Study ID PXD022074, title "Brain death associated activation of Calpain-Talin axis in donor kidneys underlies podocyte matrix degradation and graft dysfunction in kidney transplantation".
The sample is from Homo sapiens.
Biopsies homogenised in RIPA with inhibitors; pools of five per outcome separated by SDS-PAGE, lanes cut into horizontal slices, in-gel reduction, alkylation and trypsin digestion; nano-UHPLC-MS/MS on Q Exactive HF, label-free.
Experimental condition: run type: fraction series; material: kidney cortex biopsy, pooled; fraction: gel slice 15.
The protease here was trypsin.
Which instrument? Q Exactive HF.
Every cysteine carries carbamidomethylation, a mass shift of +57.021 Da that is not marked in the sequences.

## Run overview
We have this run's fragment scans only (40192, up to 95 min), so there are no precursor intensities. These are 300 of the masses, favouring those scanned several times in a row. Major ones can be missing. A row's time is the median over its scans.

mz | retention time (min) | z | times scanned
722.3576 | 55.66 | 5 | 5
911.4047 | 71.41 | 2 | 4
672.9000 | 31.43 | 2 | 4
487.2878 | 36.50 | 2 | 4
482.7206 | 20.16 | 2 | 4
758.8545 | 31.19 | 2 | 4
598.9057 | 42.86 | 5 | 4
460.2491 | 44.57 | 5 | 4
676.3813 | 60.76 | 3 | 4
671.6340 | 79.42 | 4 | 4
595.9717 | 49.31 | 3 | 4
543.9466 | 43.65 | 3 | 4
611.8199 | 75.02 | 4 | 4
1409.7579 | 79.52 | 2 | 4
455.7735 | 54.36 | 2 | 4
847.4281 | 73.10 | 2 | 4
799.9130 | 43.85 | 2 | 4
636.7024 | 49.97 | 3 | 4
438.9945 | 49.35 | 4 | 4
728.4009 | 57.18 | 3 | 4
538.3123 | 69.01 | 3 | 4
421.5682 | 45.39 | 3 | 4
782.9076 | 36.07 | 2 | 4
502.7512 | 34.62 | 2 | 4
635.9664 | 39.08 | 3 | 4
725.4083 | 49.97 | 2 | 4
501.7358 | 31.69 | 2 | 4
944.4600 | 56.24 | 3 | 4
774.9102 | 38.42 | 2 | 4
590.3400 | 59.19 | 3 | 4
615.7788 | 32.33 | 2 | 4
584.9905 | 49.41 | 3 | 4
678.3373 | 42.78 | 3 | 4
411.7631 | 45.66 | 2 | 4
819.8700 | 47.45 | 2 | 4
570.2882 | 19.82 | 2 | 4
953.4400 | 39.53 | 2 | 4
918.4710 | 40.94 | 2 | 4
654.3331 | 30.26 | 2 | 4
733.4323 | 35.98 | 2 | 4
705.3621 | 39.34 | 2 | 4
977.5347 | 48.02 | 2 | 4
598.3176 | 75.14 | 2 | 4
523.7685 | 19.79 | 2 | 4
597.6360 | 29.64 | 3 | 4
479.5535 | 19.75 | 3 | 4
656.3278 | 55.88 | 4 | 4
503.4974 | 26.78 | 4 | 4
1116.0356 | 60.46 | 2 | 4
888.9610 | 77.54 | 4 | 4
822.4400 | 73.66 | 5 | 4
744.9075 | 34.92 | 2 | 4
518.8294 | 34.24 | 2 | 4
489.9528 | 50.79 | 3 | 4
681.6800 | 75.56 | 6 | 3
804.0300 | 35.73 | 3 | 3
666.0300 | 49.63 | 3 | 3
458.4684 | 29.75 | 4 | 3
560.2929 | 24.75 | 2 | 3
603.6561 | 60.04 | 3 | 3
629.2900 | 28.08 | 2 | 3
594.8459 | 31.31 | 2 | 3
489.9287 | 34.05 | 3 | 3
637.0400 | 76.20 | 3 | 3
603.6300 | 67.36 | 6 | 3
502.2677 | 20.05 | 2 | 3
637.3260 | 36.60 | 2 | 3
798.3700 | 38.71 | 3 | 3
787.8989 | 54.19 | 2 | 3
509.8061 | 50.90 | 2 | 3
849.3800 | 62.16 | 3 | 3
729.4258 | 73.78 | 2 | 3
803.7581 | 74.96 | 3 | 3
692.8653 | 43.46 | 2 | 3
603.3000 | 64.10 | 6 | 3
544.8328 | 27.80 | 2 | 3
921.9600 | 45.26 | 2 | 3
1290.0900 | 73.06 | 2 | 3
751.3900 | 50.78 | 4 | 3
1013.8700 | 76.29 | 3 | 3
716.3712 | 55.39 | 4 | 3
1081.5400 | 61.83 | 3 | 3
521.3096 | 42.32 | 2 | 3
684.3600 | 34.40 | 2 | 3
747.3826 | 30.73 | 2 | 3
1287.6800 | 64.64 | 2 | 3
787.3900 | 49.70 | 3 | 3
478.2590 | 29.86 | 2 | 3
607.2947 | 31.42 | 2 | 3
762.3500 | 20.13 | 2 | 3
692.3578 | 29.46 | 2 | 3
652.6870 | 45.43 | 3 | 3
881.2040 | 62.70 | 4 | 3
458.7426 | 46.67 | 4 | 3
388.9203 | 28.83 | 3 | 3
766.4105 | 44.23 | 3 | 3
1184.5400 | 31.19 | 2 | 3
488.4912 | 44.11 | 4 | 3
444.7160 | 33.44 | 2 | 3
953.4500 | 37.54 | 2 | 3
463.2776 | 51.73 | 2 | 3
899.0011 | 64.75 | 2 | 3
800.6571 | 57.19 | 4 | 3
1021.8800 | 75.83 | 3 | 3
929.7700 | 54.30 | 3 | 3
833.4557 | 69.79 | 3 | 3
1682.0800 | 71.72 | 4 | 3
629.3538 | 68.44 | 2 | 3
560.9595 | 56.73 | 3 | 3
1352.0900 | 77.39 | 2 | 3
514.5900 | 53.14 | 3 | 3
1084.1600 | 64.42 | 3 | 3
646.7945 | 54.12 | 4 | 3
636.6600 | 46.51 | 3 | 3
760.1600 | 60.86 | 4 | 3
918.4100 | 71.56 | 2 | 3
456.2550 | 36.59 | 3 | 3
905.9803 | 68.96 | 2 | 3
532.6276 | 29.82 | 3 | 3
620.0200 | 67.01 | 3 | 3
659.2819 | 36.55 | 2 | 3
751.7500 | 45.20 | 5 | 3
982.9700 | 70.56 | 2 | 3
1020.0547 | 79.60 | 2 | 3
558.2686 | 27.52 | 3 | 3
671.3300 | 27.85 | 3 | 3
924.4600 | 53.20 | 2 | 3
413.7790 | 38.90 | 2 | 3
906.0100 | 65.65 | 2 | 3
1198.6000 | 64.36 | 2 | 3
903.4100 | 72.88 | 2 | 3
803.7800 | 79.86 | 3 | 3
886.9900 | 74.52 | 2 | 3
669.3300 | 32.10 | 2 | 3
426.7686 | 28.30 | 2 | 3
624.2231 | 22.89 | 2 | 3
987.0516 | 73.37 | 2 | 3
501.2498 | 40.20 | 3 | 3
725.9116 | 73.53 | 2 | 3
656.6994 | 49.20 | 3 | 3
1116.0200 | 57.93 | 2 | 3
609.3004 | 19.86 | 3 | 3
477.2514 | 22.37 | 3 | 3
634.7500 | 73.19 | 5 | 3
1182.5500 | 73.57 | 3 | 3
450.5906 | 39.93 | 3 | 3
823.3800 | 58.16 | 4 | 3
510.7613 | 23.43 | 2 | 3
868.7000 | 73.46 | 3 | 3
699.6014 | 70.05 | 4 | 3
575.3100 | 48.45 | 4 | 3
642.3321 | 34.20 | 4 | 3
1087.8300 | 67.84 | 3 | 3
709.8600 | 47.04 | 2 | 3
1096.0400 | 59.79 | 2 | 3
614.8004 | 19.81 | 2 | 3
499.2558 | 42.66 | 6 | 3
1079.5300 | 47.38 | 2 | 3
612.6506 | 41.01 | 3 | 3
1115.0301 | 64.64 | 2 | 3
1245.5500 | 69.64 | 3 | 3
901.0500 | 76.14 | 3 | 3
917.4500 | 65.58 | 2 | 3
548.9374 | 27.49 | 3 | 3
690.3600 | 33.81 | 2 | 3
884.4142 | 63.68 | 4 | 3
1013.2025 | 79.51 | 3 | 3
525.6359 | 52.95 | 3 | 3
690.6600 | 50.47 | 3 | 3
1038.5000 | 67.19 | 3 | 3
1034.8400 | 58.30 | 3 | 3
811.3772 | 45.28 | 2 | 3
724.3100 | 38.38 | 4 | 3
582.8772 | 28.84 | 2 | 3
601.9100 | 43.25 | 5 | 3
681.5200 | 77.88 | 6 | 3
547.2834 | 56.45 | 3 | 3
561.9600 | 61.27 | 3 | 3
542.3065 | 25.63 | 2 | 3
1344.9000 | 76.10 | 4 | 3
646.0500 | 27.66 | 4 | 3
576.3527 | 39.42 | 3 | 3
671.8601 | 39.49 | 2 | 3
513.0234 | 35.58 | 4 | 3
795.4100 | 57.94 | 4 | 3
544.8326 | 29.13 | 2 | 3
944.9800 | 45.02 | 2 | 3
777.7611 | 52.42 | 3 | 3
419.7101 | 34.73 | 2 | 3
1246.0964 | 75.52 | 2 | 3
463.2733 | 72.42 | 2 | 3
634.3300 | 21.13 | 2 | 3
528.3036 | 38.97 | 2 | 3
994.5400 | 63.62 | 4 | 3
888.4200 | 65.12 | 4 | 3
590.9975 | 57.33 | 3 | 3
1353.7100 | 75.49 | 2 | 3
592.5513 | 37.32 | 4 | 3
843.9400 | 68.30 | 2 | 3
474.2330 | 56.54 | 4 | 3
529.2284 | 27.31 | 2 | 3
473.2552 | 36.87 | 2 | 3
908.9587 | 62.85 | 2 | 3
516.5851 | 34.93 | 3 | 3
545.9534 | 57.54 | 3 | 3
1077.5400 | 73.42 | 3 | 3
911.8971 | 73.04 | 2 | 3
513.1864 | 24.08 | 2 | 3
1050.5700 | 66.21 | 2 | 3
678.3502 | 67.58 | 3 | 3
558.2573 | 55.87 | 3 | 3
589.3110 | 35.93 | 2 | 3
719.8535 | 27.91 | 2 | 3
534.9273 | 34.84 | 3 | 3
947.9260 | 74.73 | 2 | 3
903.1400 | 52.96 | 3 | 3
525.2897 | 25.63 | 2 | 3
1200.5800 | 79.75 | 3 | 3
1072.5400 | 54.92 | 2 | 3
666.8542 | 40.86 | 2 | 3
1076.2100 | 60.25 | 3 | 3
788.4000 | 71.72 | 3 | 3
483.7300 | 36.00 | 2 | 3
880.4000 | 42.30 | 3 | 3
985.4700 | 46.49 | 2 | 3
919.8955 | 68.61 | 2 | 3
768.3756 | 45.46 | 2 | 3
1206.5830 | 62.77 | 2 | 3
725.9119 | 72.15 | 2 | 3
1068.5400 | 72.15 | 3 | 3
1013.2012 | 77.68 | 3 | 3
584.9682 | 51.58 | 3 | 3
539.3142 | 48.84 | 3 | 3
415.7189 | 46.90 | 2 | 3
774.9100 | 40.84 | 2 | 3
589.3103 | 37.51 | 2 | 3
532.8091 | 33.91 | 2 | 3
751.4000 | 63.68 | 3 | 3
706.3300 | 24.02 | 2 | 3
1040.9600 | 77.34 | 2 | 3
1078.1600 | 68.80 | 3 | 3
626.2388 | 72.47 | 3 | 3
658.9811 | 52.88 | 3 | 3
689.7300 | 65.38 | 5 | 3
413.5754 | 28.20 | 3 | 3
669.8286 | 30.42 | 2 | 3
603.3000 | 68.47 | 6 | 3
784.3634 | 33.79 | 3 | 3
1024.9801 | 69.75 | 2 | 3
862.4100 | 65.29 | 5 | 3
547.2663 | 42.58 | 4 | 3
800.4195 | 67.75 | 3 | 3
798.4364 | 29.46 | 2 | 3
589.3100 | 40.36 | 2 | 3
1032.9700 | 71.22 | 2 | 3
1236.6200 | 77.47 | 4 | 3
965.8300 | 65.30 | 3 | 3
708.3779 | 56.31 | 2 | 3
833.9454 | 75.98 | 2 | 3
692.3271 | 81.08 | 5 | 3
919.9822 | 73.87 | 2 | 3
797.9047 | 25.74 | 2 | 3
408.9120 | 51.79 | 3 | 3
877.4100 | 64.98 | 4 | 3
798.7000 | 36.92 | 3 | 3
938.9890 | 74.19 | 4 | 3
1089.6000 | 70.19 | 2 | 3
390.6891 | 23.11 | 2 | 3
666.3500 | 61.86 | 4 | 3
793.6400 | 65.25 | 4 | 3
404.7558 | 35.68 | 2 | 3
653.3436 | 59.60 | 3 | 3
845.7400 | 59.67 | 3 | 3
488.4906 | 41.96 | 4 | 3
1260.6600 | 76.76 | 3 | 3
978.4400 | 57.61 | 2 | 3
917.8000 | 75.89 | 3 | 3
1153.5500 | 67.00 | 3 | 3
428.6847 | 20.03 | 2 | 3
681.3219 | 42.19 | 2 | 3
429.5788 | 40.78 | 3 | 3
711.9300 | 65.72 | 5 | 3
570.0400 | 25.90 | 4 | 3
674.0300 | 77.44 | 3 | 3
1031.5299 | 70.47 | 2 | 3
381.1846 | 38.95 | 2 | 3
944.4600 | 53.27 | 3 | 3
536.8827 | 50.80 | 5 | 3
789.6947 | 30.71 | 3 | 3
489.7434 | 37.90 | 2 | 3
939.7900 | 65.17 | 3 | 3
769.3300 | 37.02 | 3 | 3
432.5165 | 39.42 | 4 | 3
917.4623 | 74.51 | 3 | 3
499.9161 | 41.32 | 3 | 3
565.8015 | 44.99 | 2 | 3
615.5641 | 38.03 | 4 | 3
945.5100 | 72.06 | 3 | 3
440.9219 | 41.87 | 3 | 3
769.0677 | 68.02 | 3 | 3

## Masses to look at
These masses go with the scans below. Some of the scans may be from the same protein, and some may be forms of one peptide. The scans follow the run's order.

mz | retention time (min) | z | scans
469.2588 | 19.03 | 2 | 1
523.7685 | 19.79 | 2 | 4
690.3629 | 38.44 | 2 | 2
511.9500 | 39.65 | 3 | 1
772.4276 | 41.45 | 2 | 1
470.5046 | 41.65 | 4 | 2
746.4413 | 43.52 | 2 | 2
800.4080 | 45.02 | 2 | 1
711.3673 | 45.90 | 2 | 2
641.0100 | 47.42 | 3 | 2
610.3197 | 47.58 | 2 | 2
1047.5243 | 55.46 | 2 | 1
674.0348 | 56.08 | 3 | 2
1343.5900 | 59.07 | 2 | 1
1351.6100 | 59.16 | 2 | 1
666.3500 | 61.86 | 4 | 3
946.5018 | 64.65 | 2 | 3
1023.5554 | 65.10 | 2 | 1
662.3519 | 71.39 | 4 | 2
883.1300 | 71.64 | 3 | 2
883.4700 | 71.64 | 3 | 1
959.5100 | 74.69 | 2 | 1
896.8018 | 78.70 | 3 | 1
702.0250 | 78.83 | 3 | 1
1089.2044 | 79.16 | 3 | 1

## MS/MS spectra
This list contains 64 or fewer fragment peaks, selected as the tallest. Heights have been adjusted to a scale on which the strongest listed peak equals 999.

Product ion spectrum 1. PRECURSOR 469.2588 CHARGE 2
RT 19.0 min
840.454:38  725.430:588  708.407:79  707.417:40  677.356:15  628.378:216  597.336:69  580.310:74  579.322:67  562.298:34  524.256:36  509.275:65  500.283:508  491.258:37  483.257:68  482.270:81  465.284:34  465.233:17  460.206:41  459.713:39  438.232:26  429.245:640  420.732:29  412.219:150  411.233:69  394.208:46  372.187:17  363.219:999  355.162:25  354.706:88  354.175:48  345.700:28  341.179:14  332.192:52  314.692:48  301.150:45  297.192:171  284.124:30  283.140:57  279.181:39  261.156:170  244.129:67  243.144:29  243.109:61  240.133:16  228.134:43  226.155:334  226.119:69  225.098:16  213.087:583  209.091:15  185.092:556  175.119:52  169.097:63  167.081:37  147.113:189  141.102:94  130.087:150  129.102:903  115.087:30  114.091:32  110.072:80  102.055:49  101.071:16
Annotated peaks: 147.113 -> y1; 261.156 -> y2; 332.192 -> y3; 429.245 -> y4; 500.283 -> y5; 628.378 -> y6; 314.692 -> y6(2+); 725.430 -> y7; 363.219 -> y7(2+); 840.454 -> y8; 420.732 -> y8(2+); 213.087 -> b2; 438.232 -> b4; 509.275 -> b5; 677.356 -> b7; 129.102 -> y1-18; 130.087 -> y1-17; 243.144 -> y2-18; 244.129 -> y2-17; 411.233 -> y4-18; 412.219 -> y4-17; 483.257 -> y5-17; 708.407 -> y7-17; 354.706 -> y7-17(2+); 491.258 -> b5-18; 185.092 -> a2; 141.102 -> int AP-28; 169.097 -> int AP; 226.155 -> int PK; 240.133 -> int APA; 283.140 -> int PAN; 297.192 -> int PKA; 341.179 -> int DPK; 354.175 -> int APAN; 465.284 -> int PKAPA; 579.322 -> int PKAPAN
Top candidate: PDPKAPANK - very high
Source protein: Medium-chain specific acyl-CoA dehydrogenase, mitochondrial (ACADM, P11310)

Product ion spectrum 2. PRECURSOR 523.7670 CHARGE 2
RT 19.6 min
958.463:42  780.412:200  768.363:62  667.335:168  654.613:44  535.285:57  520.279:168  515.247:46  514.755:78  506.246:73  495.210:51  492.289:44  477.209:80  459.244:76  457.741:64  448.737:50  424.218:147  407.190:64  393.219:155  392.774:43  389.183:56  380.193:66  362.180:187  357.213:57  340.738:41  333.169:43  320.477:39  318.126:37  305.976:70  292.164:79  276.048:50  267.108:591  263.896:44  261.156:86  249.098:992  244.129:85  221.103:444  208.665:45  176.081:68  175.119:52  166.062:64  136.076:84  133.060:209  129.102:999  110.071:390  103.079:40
Annotated peaks: 133.060 -> y1; 261.156 -> y2; 424.218 -> y3; 667.335 -> y5; 780.412 -> y6; 459.244 -> y7(2+); 267.108 -> b2; 380.193 -> b3; 457.741 -> b7(2+); 244.129 -> y2-17; 407.190 -> y3-17; 535.285 -> y4-17; 249.098 -> b2-18; 362.180 -> b3-18; 477.209 -> b4-18; 768.363 -> b6-18; 448.737 -> b7-18(2+); 514.755 -> parent-18(2+); 515.247 -> parent-17(2+); 292.164 -> int KY; 357.213 -> int IDK; 520.279 -> int IDKY; 110.071 -> imm H; 136.076 -> imm Y
Top candidate: EHIDKYKN - very high
Source protein: Medium-chain specific acyl-CoA dehydrogenase, mitochondrial (ACADM, P11310)

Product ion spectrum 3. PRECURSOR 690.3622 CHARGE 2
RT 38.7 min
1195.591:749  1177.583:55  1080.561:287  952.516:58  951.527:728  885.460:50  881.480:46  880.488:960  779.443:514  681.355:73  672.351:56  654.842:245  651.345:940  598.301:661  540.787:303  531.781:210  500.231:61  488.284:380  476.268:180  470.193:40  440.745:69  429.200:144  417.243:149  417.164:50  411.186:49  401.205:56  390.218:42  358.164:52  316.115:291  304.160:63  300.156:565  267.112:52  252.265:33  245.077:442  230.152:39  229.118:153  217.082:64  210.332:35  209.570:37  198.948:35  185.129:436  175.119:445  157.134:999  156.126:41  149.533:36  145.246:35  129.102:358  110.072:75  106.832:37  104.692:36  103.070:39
Annotated peaks: 175.119 -> y1; 304.160 -> y2; 417.243 -> y3; 488.284 -> y4; 651.345 -> y5; 779.443 -> y6; 390.218 -> y6(2+); 880.488 -> y7; 440.745 -> y7(2+); 951.527 -> y8; 476.268 -> y8(2+); 1080.561 -> y9; 540.787 -> y9(2+); 1195.591 -> y10; 598.301 -> y10(2+); 654.842 -> y11(2+); 185.129 -> b2; 300.156 -> b3; 429.200 -> b4; 500.231 -> b5; 531.781 -> y9-18(2+); 1177.583 -> y10-18; 411.186 -> b4-18; 157.134 -> a2; 401.205 -> a4; 681.355 -> parent-18(2+); 217.082 -> int DE-28; 229.118 -> int LD; 230.152 -> int TK; 245.077 -> int DE; 316.115 -> int DEA; 417.164 -> int DEAT
Top candidate: ALDEATKYALER - very high
Source protein: Medium-chain specific acyl-CoA dehydrogenase, mitochondrial (ACADM, P11310)

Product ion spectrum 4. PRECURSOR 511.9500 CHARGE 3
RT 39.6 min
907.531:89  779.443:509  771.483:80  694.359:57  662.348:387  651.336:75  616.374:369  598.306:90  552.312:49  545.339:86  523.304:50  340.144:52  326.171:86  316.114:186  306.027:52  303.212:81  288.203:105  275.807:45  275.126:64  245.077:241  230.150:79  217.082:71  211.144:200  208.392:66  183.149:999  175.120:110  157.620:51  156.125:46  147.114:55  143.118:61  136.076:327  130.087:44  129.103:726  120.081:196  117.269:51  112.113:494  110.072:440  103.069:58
Annotated peaks: 147.114 -> y1; 303.212 -> y2; 545.339 -> y4; 616.374 -> y5; 779.443 -> y6; 907.531 -> y7; 662.348 -> y11(2+); 211.144 -> b2; 326.171 -> b3; 694.359 -> b12(2+); 129.103 -> y1-18; 130.087 -> y1-17; 183.149 -> a2; 217.082 -> int DE-28; 230.150 -> int TK; 245.077 -> int DE; 316.114 -> int DEA; 136.076 -> imm Y
Top candidate: (+26.02)-ALDEATKYALERK - high
Source protein: Medium-chain specific acyl-CoA dehydrogenase, mitochondrial (ACADM, P11310)

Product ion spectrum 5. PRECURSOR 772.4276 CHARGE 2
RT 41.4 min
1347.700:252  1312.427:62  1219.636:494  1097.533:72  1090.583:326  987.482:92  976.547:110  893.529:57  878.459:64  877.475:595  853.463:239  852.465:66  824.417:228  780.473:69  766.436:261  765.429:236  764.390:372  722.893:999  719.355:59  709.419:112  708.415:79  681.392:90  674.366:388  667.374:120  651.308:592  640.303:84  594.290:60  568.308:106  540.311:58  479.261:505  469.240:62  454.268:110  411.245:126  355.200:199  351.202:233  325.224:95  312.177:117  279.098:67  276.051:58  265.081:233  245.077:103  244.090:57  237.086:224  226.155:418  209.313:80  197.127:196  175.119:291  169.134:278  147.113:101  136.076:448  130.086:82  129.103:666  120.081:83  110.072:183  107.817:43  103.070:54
Annotated peaks: 147.113 -> y1; 351.202 -> y3; 479.261 -> y5; 594.290 -> y6; 651.308 -> y7; 764.390 -> y8; 877.475 -> y9; 976.547 -> y10; 1090.583 -> y11; 1219.636 -> y12; 674.366 -> y13(2+); 722.893 -> y14(2+); 197.127 -> b2; 325.224 -> b3; 454.268 -> b4; 568.308 -> b5; 667.374 -> b6; 780.473 -> b7; 893.529 -> b8; 129.103 -> y1-18; 130.086 -> y1-17; 169.134 -> a2; 540.311 -> a5; 226.155 -> int PK; 355.200 -> int PKE; 469.240 -> int PKEN; 681.392 -> int PKENVL; 120.081 -> imm F
Top candidate: VPKENVLIGDGAGFK - very high
Source protein: Medium-chain specific acyl-CoA dehydrogenase, mitochondrial (ACADM, P11310)

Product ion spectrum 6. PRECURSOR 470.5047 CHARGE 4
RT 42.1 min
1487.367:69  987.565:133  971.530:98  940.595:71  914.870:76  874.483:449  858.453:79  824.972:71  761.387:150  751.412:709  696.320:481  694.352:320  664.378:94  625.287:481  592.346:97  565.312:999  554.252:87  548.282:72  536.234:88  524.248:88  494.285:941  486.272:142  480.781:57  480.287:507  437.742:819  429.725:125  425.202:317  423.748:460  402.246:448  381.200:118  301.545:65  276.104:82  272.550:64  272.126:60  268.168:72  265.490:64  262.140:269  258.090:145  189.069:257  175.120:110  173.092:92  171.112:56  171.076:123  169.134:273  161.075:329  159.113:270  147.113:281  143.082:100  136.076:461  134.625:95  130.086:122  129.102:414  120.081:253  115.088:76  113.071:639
Annotated peaks: 147.113 -> y1; 262.140 -> y2; 425.202 -> y3; 554.252 -> y4; 625.287 -> y5; 696.320 -> y6; 761.387 -> b6; 381.200 -> b6(2+); 874.483 -> b7; 437.742 -> b7(2+); 987.565 -> b8; 494.285 -> b8(2+); 592.346 -> b10(2+); 129.102 -> y1-18; 130.086 -> y1-17; 536.234 -> y4-18; 115.088 -> int AA-28; 143.082 -> int AA; 171.112 -> int VA; 268.168 -> int PVA; 272.126 -> int AAE; 120.081 -> imm F; 136.076 -> imm Y
Top candidate: KFAREEIIPVAAEYDK - very high
Source protein: Medium-chain specific acyl-CoA dehydrogenase, mitochondrial (ACADM, P11310)

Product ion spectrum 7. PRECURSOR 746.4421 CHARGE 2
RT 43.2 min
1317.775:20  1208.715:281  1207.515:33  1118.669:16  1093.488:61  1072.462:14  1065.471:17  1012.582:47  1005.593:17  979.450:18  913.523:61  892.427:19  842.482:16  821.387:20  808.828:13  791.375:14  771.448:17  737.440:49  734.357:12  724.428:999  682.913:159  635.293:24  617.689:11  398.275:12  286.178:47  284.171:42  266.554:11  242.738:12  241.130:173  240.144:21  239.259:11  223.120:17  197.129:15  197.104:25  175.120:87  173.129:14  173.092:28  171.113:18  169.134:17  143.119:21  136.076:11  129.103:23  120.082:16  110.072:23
Annotated peaks: 175.120 -> y1; 771.448 -> y8; 842.482 -> y9; 913.523 -> y10; 1012.582 -> y11; 1208.715 -> y13; 682.913 -> y14(2+); 284.171 -> b2; 1005.593 -> b11; 1118.669 -> b12; 1317.775 -> b14; 737.440 -> parent-18(2+)
Top candidate: (+26.02)-TRPVVAAGAVGLAQR - moderate
Source protein: Medium-chain specific acyl-CoA dehydrogenase, mitochondrial (ACADM, P11310), if the peptide is right

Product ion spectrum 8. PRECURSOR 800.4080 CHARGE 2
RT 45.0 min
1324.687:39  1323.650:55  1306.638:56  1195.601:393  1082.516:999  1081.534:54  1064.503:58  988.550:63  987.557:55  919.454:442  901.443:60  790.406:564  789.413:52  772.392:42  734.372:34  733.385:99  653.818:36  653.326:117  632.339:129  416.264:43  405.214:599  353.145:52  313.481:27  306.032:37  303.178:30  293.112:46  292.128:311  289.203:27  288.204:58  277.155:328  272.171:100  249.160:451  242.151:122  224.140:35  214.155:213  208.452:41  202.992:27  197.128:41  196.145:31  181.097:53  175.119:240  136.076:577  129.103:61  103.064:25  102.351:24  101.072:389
Annotated peaks: 175.119 -> y1; 303.178 -> y2; 416.264 -> y3; 632.339 -> y5; 733.385 -> y6; 790.406 -> y7; 919.454 -> y8; 1082.516 -> y9; 1195.601 -> y10; 1323.650 -> y11; 277.155 -> b2; 405.214 -> b3; 772.392 -> y7-18; 901.443 -> y8-18; 1064.503 -> y9-18; 1306.638 -> y11-17; 653.326 -> y11-18(2+); 653.818 -> y11-17(2+); 249.160 -> a2; 214.155 -> int QI-28; 242.151 -> int QI; 292.128 -> int YQ; 293.112 -> int YE; 101.072 -> imm Q; 136.076 -> imm Y
Top candidate: IYQIYEGTSQ(+0.98)IQR - high
Source protein: Medium-chain specific acyl-CoA dehydrogenase, mitochondrial (ACADM, P11310)

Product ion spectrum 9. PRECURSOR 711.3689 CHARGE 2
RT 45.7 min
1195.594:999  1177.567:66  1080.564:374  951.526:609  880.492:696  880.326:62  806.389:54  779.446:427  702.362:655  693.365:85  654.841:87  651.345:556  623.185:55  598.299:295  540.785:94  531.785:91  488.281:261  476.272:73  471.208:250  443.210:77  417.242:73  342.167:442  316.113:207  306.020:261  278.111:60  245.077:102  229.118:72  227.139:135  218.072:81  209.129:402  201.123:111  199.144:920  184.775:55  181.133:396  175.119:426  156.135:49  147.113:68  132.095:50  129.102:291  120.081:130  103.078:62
Against scan 3, the neutral mass is about 42.01 Da heavier. Shared peaks include scan 3's y7, y8, y8(2+), y9, y9(2+), y10, y10(2+) and y11(2+). Shifted by that mass: that scan's b2 to 227.139, b3 to 342.167, b4 to 471.208.
Annotated peaks: 175.119 -> y1; 417.242 -> y3; 488.281 -> y4; 651.345 -> y5; 779.446 -> y6; 880.492 -> y7; 951.526 -> y8; 476.272 -> y8(2+); 1080.564 -> y9; 540.785 -> y9(2+); 1195.594 -> y10; 598.299 -> y10(2+); 654.841 -> y11(2+); 227.139 -> b2; 342.167 -> b3; 471.208 -> b4; 531.785 -> y9-18(2+); 1177.567 -> y10-18; 209.129 -> b2-18; 199.144 -> a2; 443.210 -> a4; 702.362 -> parent-18(2+); 201.123 -> int LD-28; 229.118 -> int LD; 245.077 -> int DE; 316.113 -> int DEA
Top candidate: (+42.01)-ALDEATKYALER - high
Source protein: Medium-chain specific acyl-CoA dehydrogenase, mitochondrial (ACADM, P11310)

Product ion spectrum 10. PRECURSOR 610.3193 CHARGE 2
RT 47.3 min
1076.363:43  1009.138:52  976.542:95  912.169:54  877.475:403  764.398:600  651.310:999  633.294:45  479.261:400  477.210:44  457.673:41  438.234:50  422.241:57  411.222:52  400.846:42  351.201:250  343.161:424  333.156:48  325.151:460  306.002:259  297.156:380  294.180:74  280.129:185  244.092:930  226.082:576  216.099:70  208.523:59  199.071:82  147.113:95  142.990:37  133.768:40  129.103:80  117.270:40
Against scan 5, the neutral mass is about 324.22 Da lighter. The peaks in common include that scan's y1, y3, y5, y7, y8, y9 and y10. Shifted by that mass: scan 5's b5 to 244.092 (b2 here), b6 to 343.161 (b3 here).
Annotated peaks: 147.113 -> y1; 294.180 -> y2; 351.201 -> y3; 422.241 -> y4; 479.261 -> y5; 651.310 -> y7; 764.398 -> y8; 877.475 -> y9; 976.542 -> y10; 244.092 -> b2; 343.161 -> b3; 129.103 -> y1-18; 633.294 -> y7-18; 226.082 -> b2-18; 325.151 -> b3-18; 438.234 -> b4-18; 216.099 -> a2; 333.156 -> int GAGF
Top candidate: ENVLIGDGAGFK - very high
Source protein: Medium-chain specific acyl-CoA dehydrogenase, mitochondrial (ACADM, P11310)

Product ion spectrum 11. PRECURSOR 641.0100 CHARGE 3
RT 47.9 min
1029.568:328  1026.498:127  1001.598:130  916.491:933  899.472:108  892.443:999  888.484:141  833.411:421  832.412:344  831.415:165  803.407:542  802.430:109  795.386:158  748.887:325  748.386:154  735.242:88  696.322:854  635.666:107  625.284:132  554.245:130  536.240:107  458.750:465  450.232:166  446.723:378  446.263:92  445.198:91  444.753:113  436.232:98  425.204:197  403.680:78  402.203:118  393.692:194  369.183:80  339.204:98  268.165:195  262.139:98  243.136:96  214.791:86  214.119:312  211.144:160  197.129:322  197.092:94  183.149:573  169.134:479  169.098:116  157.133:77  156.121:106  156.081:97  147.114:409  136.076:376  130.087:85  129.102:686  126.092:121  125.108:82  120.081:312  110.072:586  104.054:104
Annotated peaks: 147.114 -> y1; 262.139 -> y2; 425.204 -> y3; 554.245 -> y4; 625.284 -> y5; 696.322 -> y6; 795.386 -> y7; 892.443 -> y8; 446.723 -> y8(2+); 802.430 -> y14(2+); 803.407 -> b6; 402.203 -> b6(2+); 916.491 -> b7; 458.750 -> b7(2+); 1029.568 -> b8; 129.102 -> y1-18; 130.087 -> y1-17; 536.240 -> y4-18; 393.692 -> b6-17(2+); 899.472 -> b7-17; 450.232 -> b7-17(2+); 169.134 -> int PV-28; 183.149 -> int IP-28; 197.129 -> int PV; 211.144 -> int IP; 243.136 -> int EI; 268.165 -> int PVA; 339.204 -> int PVAA; 120.081 -> imm F; 136.076 -> imm Y
Top candidate: (+42.01)-KFAREEIIPVAAEYDK - low; alternatively K(+42.01)FAREEIIPVAAEYDK - very low
The peaks do not settle the modification site.
Source protein: Medium-chain specific acyl-CoA dehydrogenase, mitochondrial (ACADM, P11310), if the peptide is right

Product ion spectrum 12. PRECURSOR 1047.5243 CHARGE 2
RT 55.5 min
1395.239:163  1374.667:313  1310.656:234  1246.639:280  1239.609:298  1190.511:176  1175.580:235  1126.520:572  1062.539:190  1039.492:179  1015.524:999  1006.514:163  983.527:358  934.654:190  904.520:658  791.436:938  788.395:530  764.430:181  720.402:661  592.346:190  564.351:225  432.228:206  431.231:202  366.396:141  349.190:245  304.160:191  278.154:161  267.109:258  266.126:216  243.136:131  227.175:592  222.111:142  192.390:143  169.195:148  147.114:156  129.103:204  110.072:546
Annotated peaks: 147.114 -> y1; 278.154 -> y2; 349.190 -> y3; 1190.511 -> y10; 1374.667 -> y12; 227.175 -> b2; 592.346 -> b5; 720.402 -> b6; 791.436 -> b7; 904.520 -> b8; 129.103 -> y1-18; 432.228 -> y4-64; 1039.492 -> y9-64; 1126.520 -> y10-64; 1239.609 -> y11-64; 1310.656 -> y12-64; 564.351 -> a5; 1015.524 -> parent-64(2+); 266.126 -> int HQ; 267.109 -> int EH; 110.072 -> imm H
Top candidate: LLVEHQAISFM(+15.99)LAEM(+15.99)AMK - high
Source protein: Medium-chain specific acyl-CoA dehydrogenase, mitochondrial (ACADM, P11310)

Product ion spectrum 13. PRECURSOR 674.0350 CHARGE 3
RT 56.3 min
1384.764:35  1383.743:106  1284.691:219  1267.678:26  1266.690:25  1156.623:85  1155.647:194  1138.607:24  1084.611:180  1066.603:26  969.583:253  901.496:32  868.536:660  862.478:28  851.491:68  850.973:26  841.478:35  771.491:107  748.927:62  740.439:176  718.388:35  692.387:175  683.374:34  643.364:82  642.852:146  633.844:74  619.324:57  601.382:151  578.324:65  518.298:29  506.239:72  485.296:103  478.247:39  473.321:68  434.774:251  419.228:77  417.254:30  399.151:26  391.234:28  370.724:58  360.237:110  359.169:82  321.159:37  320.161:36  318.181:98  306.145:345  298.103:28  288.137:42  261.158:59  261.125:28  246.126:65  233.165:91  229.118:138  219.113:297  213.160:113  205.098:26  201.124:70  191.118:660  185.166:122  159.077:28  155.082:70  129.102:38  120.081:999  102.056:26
Annotated peaks: 360.237 -> y3; 473.321 -> y4; 601.382 -> y5; 771.491 -> y7; 868.536 -> y8; 434.774 -> y8(2+); 969.583 -> y9; 485.296 -> y9(2+); 1084.611 -> y10; 1155.647 -> y11; 578.324 -> y11(2+); 1284.691 -> y12; 642.852 -> y12(2+); 1383.743 -> y13; 692.387 -> y13(2+); 748.927 -> y14(2+); 850.973 -> y16(2+); 901.496 -> y17(2+); 219.113 -> b2; 320.161 -> b3; 129.102 -> y1-18; 1066.603 -> y10-18; 1266.690 -> y12-18; 1267.678 -> y12-17; 633.844 -> y12-18(2+); 683.374 -> y13-18(2+); 359.169 -> b4-18; 506.239 -> b5-18; 619.324 -> b6-18; 718.388 -> b7-18; 191.118 -> a2; 155.082 -> int PG; 159.077 -> int TG; 185.166 -> int IV-28; 201.124 -> int VE-28; 205.098 -> int GF; 213.160 -> int IV; 229.118 -> int VE; 233.165 -> int FI-28; 261.158 -> int FI; 288.137 -> int FTG-18; 306.145 -> int FTG; 318.181 -> int GFI; 419.228 -> int TGFI; 102.056 -> imm E; 120.081 -> imm F
Top candidate: AFTGFIVEADTPGIQIGRK - very high
Source protein: Medium-chain specific acyl-CoA dehydrogenase, mitochondrial (ACADM, P11310)

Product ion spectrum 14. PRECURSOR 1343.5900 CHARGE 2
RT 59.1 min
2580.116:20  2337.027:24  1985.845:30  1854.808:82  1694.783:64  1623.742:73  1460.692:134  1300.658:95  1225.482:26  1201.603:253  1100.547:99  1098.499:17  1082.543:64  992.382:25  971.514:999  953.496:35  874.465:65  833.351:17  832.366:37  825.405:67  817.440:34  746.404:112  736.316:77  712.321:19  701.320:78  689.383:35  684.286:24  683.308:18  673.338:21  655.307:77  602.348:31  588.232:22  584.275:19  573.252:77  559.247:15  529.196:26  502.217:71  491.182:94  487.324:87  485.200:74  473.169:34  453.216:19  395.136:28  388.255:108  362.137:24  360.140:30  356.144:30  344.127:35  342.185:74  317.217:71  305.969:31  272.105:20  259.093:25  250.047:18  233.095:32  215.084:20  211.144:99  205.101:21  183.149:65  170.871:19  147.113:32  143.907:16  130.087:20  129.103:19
Annotated peaks: 147.113 -> y1; 317.217 -> y3; 388.255 -> y4; 487.324 -> y5; 602.348 -> y6; 689.383 -> y7; 746.404 -> y8; 817.440 -> y9; 874.465 -> y10; 971.514 -> y11; 1100.547 -> y12; 1201.603 -> y13; 1300.658 -> y14; 1460.692 -> y15; 1623.742 -> y16; 1694.783 -> y17; 1854.808 -> y18; 1985.845 -> y19; 1098.499 -> y21(2+); 233.095 -> b2; 362.137 -> b3; 491.182 -> b4; 588.232 -> b5; 701.320 -> b6; 832.366 -> b7; 992.382 -> b8; 129.103 -> y1-18; 130.087 -> y1-17; 953.496 -> y11-18; 1082.543 -> y12-18; 215.084 -> b2-18; 344.127 -> b3-18; 473.169 -> b4-18; 683.308 -> b6-18; 205.101 -> a2; 183.149 -> int PL-28; 211.144 -> int PL; 259.093 -> int EE; 342.185 -> int PLM; 356.144 -> int EEP; 360.140 -> int TEE; 395.136 -> int CAY; 485.200 -> int PGAGSD; 502.217 -> int PLMC; 573.252 -> int PLMCA; 736.316 -> int PLMCAY
Top candidate: MTEEPLMCAYCVTEPGAGSDVAGIK - high
Source protein: Medium-chain specific acyl-CoA dehydrogenase, mitochondrial (ACADM, P11310)

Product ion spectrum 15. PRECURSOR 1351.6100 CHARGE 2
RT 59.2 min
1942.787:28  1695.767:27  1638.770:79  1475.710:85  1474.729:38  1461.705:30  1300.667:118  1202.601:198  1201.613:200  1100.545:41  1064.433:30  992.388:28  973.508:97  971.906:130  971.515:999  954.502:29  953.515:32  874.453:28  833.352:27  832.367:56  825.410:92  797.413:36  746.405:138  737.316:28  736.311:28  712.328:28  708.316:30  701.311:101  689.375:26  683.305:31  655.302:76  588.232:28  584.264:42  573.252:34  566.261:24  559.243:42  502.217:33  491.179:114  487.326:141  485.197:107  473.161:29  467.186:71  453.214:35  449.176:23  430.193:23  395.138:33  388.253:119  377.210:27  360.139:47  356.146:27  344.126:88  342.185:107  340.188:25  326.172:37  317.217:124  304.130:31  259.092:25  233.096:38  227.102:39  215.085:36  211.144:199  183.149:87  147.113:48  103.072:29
Relative to scan 14, the neutral mass is about 16.04 Da heavier. Recurring here: that scan's y5, y7, y8, y10, y11, y12, y13 and y14.
Annotated peaks: 147.113 -> y1; 317.217 -> y3; 388.253 -> y4; 487.326 -> y5; 689.375 -> y7; 746.405 -> y8; 874.453 -> y10; 971.515 -> y11; 1100.545 -> y12; 1201.613 -> y13; 1300.667 -> y14; 233.096 -> b2; 491.179 -> b4; 588.232 -> b5; 701.311 -> b6; 953.515 -> y11-18; 954.502 -> y11-17; 215.085 -> b2-18; 344.126 -> b3-18; 473.161 -> b4-18; 683.305 -> b6-18; 183.149 -> int PL-28; 211.144 -> int PL; 227.102 -> int EP; 259.092 -> int EE; 340.188 -> int EPL; 356.146 -> int EEP; 360.139 -> int TEE; 395.138 -> int CAY; 485.197 -> int PGAGSD
Top candidate: MTEEPLM(+15.99)CAYCVTEPGAGSDVAGIK - very high
Source protein: Medium-chain specific acyl-CoA dehydrogenase, mitochondrial (ACADM, P11310)

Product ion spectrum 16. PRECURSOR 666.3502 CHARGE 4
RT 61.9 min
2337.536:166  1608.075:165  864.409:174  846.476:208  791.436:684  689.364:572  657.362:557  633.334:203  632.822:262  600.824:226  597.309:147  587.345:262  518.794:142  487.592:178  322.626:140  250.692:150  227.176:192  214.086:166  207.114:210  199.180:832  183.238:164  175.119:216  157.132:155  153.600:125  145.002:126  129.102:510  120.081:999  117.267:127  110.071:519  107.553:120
Compared with scan 12, the neutral mass is about 568.34 Da heavier. Shared peaks include that scan's b2 and b7. Shifted by that mass: that scan's y2 to 846.476 (y7 here).
Annotated peaks: 175.119 -> y1; 587.345 -> y5; 846.476 -> y7; 597.309 -> y10(2+); 632.822 -> y11(2+); 689.364 -> y12(2+); 227.176 -> b2; 791.436 -> b7; 600.824 -> y11-64(2+); 657.362 -> y12-64(2+); 199.180 -> a2; 110.071 -> imm H; 120.081 -> imm F
Top candidate: LLVEHQAISFM(+15.99)LAEM(+15.99)AMKVELAR - moderate; alternatively LLVEHQAISFM(+15.99)LAEMAM(+15.99)KVELAR - very low
The peaks do not settle the modification site.
Source protein: Medium-chain specific acyl-CoA dehydrogenase, mitochondrial (ACADM, P11310)

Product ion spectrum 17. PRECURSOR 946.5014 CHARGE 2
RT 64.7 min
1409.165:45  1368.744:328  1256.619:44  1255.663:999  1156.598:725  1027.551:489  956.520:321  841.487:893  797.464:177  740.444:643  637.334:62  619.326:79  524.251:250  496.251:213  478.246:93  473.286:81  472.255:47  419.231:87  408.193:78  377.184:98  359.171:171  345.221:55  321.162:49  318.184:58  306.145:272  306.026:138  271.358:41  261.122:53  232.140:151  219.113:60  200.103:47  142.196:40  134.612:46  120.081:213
Against scan 13, the neutral mass is about 128.09 Da lighter. The peaks in common include scan 13's b2. Moved by the same mass: that scan's y3 to 232.140 (y2 here), y4 to 345.221 (y3 here), y5 to 473.286 (y4 here), y8 to 740.444 (y7 here), y9 to 841.487 (y8 here).
Annotated peaks: 232.140 -> y2; 345.221 -> y3; 473.286 -> y4; 740.444 -> y7; 841.487 -> y8; 956.520 -> y9; 1027.551 -> y10; 1156.598 -> y11; 1255.663 -> y12; 1368.744 -> y13; 219.113 -> b2; 377.184 -> b4; 524.251 -> b5; 637.334 -> b6; 359.171 -> b4-18; 619.326 -> b6-18; 306.145 -> int FTG; 419.231 -> int TGFI; 120.081 -> imm F
Top candidate: AFTGFIVEADTPGIQIGR - very high
Source protein: Medium-chain specific acyl-CoA dehydrogenase, mitochondrial (ACADM, P11310)

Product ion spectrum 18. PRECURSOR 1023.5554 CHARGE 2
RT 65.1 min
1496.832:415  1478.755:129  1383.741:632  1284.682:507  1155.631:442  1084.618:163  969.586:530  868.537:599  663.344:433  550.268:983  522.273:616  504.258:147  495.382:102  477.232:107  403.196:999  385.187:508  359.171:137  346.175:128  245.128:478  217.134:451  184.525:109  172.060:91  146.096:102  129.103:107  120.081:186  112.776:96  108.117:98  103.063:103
Compared with scan 13, the neutral mass is about 26.01 Da heavier. The peaks in common include scan 13's y8, y9, y10, y11, y12 and y13. Moved by the same mass: scan 13's b2 to 245.128, b3 to 346.175.
Annotated peaks: 868.537 -> y8; 969.586 -> y9; 1084.618 -> y10; 1155.631 -> y11; 1284.682 -> y12; 1383.741 -> y13; 1496.832 -> y14; 245.128 -> b2; 346.175 -> b3; 403.196 -> b4; 550.268 -> b5; 663.344 -> b6; 129.103 -> y1-18; 385.187 -> b4-18; 217.134 -> a2; 522.273 -> a5; 120.081 -> imm F
Top candidate: (+26.02)-AFTGFIVEADTPGIQIGRK - high
Source protein: Medium-chain specific acyl-CoA dehydrogenase, mitochondrial (ACADM, P11310)

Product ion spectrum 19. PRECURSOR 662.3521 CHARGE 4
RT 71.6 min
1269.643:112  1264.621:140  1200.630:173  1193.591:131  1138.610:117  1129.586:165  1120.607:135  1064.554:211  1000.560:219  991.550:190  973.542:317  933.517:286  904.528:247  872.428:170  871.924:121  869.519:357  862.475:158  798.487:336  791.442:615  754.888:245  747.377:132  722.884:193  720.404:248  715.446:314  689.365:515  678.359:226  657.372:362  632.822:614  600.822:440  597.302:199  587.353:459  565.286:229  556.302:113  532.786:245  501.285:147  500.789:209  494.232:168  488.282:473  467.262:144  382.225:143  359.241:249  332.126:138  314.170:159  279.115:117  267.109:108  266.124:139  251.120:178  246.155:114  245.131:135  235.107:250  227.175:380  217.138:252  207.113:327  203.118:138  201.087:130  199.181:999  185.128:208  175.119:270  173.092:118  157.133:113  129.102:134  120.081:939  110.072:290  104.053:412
Compared with scan 12, this peptide measures about 552.35 Da heavier. Shared peaks include scan 12's b2, b6, b7 and b8.
Annotated peaks: 175.119 -> y1; 246.155 -> y2; 359.241 -> y3; 488.282 -> y4; 587.353 -> y5; 715.446 -> y6; 862.475 -> y7; 933.517 -> y8; 467.262 -> y8(2+); 1064.554 -> y9; 532.786 -> y9(2+); 1193.591 -> y10; 597.302 -> y10(2+); 1264.621 -> y11; 632.822 -> y11(2+); 689.365 -> y12(2+); 754.888 -> y13(2+); 871.924 -> y15(2+); 227.175 -> b2; 720.404 -> b6; 791.442 -> b7; 904.528 -> b8; 991.550 -> b9; 1138.610 -> b10; 1269.643 -> b11; 798.487 -> y7-64; 869.519 -> y8-64; 1000.560 -> y9-64; 600.822 -> y11-64(2+); 722.884 -> y13-64(2+); 973.542 -> b9-18; 1120.607 -> b10-18; 199.181 -> a2; 157.133 -> int AI-28; 173.092 -> int AE-28; 185.128 -> int AI; 201.087 -> int AE; 207.113 -> int SF-28; 217.138 -> int ML-28; 235.107 -> int SF; 245.131 -> int ML; 251.120 -> int FM-28; 266.124 -> int HQ; 267.109 -> int EH; 279.115 -> int FM; 314.170 -> int LAE; 332.126 -> int AEM; 494.232 -> int VEHQ; 104.053 -> imm M; 110.072 -> imm H; 120.081 -> imm F; 872.428 -> y15(2+)+i
Top candidate: LLVEHQAISFMLAEMAM(+15.99)KVELAR - very high
Source protein: Medium-chain specific acyl-CoA dehydrogenase, mitochondrial (ACADM, P11310)

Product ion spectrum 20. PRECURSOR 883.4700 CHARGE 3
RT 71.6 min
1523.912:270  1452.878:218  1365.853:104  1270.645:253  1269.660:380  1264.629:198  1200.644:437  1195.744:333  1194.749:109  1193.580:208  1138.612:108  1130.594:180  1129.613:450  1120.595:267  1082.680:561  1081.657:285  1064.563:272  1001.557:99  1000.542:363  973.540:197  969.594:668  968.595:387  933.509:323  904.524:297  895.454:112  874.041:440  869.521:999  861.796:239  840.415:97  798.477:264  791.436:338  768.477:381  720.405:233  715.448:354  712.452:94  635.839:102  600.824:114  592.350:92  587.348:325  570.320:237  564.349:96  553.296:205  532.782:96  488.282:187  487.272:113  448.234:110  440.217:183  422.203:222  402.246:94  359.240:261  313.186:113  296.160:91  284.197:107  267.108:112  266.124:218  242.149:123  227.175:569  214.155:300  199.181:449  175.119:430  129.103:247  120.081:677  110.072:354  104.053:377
Annotated peaks: 175.119 -> y1; 359.240 -> y3; 488.282 -> y4; 587.348 -> y5; 715.448 -> y6; 933.509 -> y8; 1064.563 -> y9; 532.782 -> y9(2+); 1193.580 -> y10; 1264.629 -> y11; 227.175 -> b2; 592.350 -> b5; 720.405 -> b6; 791.436 -> b7; 904.524 -> b8; 1138.612 -> b10; 1269.660 -> b11; 570.320 -> y5-17; 798.477 -> y7-64; 869.521 -> y8-64; 1200.644 -> y11-64; 973.540 -> b9-18; 487.272 -> b9-18(2+); 1120.595 -> b10-18; 199.181 -> a2; 564.349 -> a5; 266.124 -> int HQ; 267.108 -> int EH; 313.186 -> int QAI; 104.053 -> imm M; 110.072 -> imm H; 120.081 -> imm F
Top candidate: LLVEHQAISFMLAEMAM(+15.99)KVELAR at M+2 - high; alternatively LLVEHQAISFMLAEM(+15.99)AMKVELAR at M+2 - very low
The peaks do not settle the modification site.
Source protein: Medium-chain specific acyl-CoA dehydrogenase, mitochondrial (ACADM, P11310)

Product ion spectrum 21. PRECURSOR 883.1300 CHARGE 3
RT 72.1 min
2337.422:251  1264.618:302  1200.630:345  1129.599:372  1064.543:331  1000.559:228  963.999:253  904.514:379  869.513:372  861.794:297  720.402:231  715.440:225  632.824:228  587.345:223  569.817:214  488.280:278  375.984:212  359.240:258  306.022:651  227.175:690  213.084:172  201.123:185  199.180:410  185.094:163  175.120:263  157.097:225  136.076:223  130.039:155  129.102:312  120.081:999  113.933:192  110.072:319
Annotated peaks: 175.120 -> y1; 359.240 -> y3; 488.280 -> y4; 587.345 -> y5; 715.440 -> y6; 1064.543 -> y9; 1264.618 -> y11; 632.824 -> y11(2+); 963.999 -> y17(2+); 227.175 -> b2; 720.402 -> b6; 904.514 -> b8; 569.817 -> b10(2+); 1000.559 -> y9-64; 1129.599 -> y10-64; 1200.630 -> y11-64; 199.180 -> a2; 201.123 -> int IS; 110.072 -> imm H; 120.081 -> imm F
Top candidate: LLVEHQAISFMLAEM(+15.99)AMKVELAR at M+1 - moderate; alternatively LLVEHQAISFMLAEMAM(+15.99)KVELAR at M+1 - very low
The peaks do not settle the modification site.
Source protein: Medium-chain specific acyl-CoA dehydrogenase, mitochondrial (ACADM, P11310)

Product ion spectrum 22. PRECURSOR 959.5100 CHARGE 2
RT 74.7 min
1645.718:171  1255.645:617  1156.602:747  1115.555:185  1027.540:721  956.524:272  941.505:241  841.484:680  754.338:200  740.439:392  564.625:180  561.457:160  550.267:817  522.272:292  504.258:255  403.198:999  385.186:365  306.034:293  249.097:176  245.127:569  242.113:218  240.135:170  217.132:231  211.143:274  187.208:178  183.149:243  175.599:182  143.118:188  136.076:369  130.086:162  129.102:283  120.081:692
Relative to scan 17, the neutral mass is about 26.02 Da heavier. The peaks in common include that scan's y7, y8, y9, y10, y11 and y12. Moved by the same mass: scan 17's b2 to 245.127, b4 to 403.198, b5 to 550.267.
Annotated peaks: 740.439 -> y7; 841.484 -> y8; 956.524 -> y9; 1027.540 -> y10; 1156.602 -> y11; 1255.645 -> y12; 245.127 -> b2; 403.198 -> b4; 550.267 -> b5; 385.186 -> b4-18; 217.132 -> a2; 522.272 -> a5; 120.081 -> imm F
Top candidate: (+26.02)-AFTGFIVEADTPGIQIGR - high
Source protein: Medium-chain specific acyl-CoA dehydrogenase, mitochondrial (ACADM, P11310)

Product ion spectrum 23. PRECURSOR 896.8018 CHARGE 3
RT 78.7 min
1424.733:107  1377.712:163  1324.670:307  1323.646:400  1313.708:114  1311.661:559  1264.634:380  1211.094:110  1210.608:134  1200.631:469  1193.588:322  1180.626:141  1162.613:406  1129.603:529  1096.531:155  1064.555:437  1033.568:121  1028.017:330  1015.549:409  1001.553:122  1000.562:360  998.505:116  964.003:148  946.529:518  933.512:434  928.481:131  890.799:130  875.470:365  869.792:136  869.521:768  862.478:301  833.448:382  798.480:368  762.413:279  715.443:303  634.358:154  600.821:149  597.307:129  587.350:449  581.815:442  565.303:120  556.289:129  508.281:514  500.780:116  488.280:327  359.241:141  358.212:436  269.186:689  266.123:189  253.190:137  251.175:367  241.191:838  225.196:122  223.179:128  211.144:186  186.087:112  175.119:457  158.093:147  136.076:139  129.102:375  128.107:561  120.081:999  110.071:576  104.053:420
Against scan 19, the neutral mass is about 42.00 Da heavier. Recurring here: scan 19's y5, y6, y7, y8, y9, y10, y10(2+) and y11. Moved by the same mass: that scan's b2 to 269.186, b6 to 762.413, b7 to 833.448, b8 to 946.529, b9 to 1033.568.
Annotated peaks: 175.119 -> y1; 359.241 -> y3; 488.280 -> y4; 587.350 -> y5; 715.443 -> y6; 862.478 -> y7; 933.512 -> y8; 1064.555 -> y9; 1193.588 -> y10; 597.307 -> y10(2+); 1264.634 -> y11; 1377.712 -> y12; 928.481 -> y16(2+); 964.003 -> y17(2+); 1028.017 -> y18(2+); 1210.608 -> y21(2+); 269.186 -> b2; 634.358 -> b5; 762.413 -> b6; 833.448 -> b7; 946.529 -> b8; 1033.568 -> b9; 1180.626 -> b10; 1311.661 -> b11; 1424.733 -> b12; 158.093 -> y1-17; 798.480 -> y7-64; 869.521 -> y8-64; 1000.562 -> y9-64; 1129.603 -> y10-64; 565.303 -> y10-64(2+); 1200.631 -> y11-64; 251.175 -> b2-18; 1015.549 -> b9-18; 508.281 -> b9-18(2+); 1162.613 -> b10-18; 581.815 -> b10-18(2+); 128.107 -> a1; 241.191 -> a2; 875.470 -> parent-64(3+); 890.799 -> parent-18(3+); 266.123 -> int HQ; 104.053 -> imm M; 110.071 -> imm H; 120.081 -> imm F
Top candidate: (+42.01)-LLVEHQAISFMLAEMAM(+15.99)KVELAR - moderate
Source protein: Medium-chain specific acyl-CoA dehydrogenase, mitochondrial (ACADM, P11310), if the peptide is right

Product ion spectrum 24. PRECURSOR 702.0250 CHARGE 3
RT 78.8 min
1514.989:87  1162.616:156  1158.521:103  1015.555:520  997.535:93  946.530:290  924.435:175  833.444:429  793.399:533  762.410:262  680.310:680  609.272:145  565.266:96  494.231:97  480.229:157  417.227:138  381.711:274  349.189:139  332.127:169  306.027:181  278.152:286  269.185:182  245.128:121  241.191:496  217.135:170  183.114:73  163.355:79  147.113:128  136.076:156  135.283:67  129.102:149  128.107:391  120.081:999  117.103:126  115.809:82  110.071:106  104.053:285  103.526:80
Relative to scan 12, this peptide measures about 10.02 Da heavier. The peaks in common include that scan's y1, y2 and y3.
Annotated peaks: 147.113 -> y1; 278.152 -> y2; 349.189 -> y3; 480.229 -> y4; 609.272 -> y5; 680.310 -> y6; 793.399 -> y7; 924.435 -> y8; 1158.521 -> y10; 269.185 -> b2; 762.410 -> b6; 381.711 -> b6(2+); 833.444 -> b7; 417.227 -> b7(2+); 946.530 -> b8; 129.102 -> y1-18; 1015.555 -> b9-18; 1162.616 -> b10-18; 128.107 -> a1; 241.191 -> a2; 332.127 -> int AEM; 494.231 -> int VEHQ; 104.053 -> imm M; 110.071 -> imm H; 120.081 -> imm F
Top candidate: (+42.01)-LLVEHQAISFMLAEMAMK - high
Source protein: Medium-chain specific acyl-CoA dehydrogenase, mitochondrial (ACADM, P11310)

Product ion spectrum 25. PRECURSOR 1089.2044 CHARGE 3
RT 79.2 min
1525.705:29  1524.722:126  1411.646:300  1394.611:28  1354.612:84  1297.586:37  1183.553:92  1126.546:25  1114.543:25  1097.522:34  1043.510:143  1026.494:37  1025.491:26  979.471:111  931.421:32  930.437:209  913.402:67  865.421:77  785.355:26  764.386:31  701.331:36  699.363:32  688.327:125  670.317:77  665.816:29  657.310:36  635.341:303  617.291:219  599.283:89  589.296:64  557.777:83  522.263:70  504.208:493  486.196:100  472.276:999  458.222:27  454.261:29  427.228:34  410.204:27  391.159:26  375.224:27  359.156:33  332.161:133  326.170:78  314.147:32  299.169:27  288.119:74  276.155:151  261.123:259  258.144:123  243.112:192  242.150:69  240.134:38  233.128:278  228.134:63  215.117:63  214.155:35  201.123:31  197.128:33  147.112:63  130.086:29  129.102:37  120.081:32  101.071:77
Annotated peaks: 147.112 -> y1; 276.155 -> y2; 375.224 -> y3; 472.276 -> y4; 635.341 -> y5; 764.386 -> y6; 865.421 -> y7; 979.471 -> y8; 1126.546 -> y9; 1183.553 -> y10; 1297.586 -> y11; 1354.612 -> y12; 1411.646 -> y13; 1524.722 -> y14; 261.123 -> b2; 332.161 -> b3; 504.208 -> b5; 617.291 -> b6; 688.327 -> b7; 930.437 -> b9; 1043.510 -> b10; 1114.543 -> b11; 129.102 -> y1-18; 130.086 -> y1-17; 258.144 -> y2-18; 454.261 -> y4-18; 1394.611 -> y13-17; 243.112 -> b2-18; 314.147 -> b3-18; 486.196 -> b5-18; 599.283 -> b6-18; 670.317 -> b7-18; 785.355 -> b8-17; 913.402 -> b9-17; 1025.491 -> b10-18; 1026.494 -> b10-17; 1097.522 -> b11-17; 233.128 -> a2; 589.296 -> a6; 197.128 -> int PV; 214.155 -> int QL-28; 228.134 -> int VQ; 242.150 -> int QL; 288.119 -> int ATD; 299.169 -> int IAN; 326.170 -> int PVE; 359.156 -> int ATDA; 391.159 -> int FAGD; 427.228 -> int IANQ; 101.071 -> imm Q; 120.081 -> imm F
Top candidate: (+42.01)-AFAGDIANQLATDAVQILGGNGFNTEYPVEK - moderate
Source protein: Medium-chain specific acyl-CoA dehydrogenase, mitochondrial (ACADM, P11310), if the peptide is right

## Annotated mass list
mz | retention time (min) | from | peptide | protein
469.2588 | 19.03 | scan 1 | PDPKAPANK | ACADM
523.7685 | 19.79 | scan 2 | EHIDKYKN | ACADM
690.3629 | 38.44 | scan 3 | ALDEATKYALER | ACADM
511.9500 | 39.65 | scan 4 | (+26.02)-ALDEATKYALERK | ACADM
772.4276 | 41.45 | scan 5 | VPKENVLIGDGAGFK | ACADM
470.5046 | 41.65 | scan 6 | KFAREEIIPVAAEYDK | ACADM
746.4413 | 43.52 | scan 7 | (+26.02)-TRPVVAAGAVGLAQR (uncertain) | ACADM, if the peptide is right
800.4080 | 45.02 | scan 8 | IYQIYEGTSQ(+0.98)IQR | ACADM
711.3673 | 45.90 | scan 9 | (+42.01)-ALDEATKYALER | ACADM
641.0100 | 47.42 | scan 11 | (+42.01)-KFAREEIIPVAAEYDK (only a guess) | ACADM, if the peptide is right
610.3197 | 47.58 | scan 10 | ENVLIGDGAGFK | ACADM
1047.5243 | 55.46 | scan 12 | LLVEHQAISFM(+15.99)LAEM(+15.99)AMK | ACADM
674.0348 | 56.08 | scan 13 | AFTGFIVEADTPGIQIGRK | ACADM
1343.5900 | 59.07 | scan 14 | MTEEPLMCAYCVTEPGAGSDVAGIK | ACADM
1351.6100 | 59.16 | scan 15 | MTEEPLM(+15.99)CAYCVTEPGAGSDVAGIK | ACADM
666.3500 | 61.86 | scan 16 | LLVEHQAISFM(+15.99)LAEM(+15.99)AMKVELAR (site uncertain) | ACADM
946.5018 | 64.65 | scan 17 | AFTGFIVEADTPGIQIGR | ACADM
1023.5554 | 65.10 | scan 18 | (+26.02)-AFTGFIVEADTPGIQIGRK | ACADM
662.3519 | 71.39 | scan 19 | LLVEHQAISFMLAEMAM(+15.99)KVELAR | ACADM
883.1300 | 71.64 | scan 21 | LLVEHQAISFMLAEM(+15.99)AMKVELAR at M+1 (site uncertain) | ACADM
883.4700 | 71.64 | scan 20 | LLVEHQAISFMLAEMAM(+15.99)KVELAR at M+2 (site uncertain) | ACADM
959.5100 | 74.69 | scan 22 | (+26.02)-AFTGFIVEADTPGIQIGR | ACADM
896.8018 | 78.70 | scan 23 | (+42.01)-LLVEHQAISFMLAEMAM(+15.99)KVELAR (uncertain) | ACADM, if the peptide is right
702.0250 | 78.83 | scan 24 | (+42.01)-LLVEHQAISFMLAEMAMK | ACADM
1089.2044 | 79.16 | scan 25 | (+42.01)-AFAGDIANQLATDAVQILGGNGFNTEYPVEK (uncertain) | ACADM, if the peptide is right

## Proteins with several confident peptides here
- Scans 1, 2, 3, 4, 5, 6, 8, 9, 10, 12, 13, 14, 15, 16, 17, 18, 19, 20, 21, 22 and 24: 13 peptides of Medium-chain specific acyl-CoA dehydrogenase, mitochondrial (ACADM, P11310). These scans cover residues 54-69, 149-173, 209-236, 257-271, 295-307, 312-334, 396-408 and 414-421 of its 421 residues. Scans 7, 11, 23 and 25 may belong here too.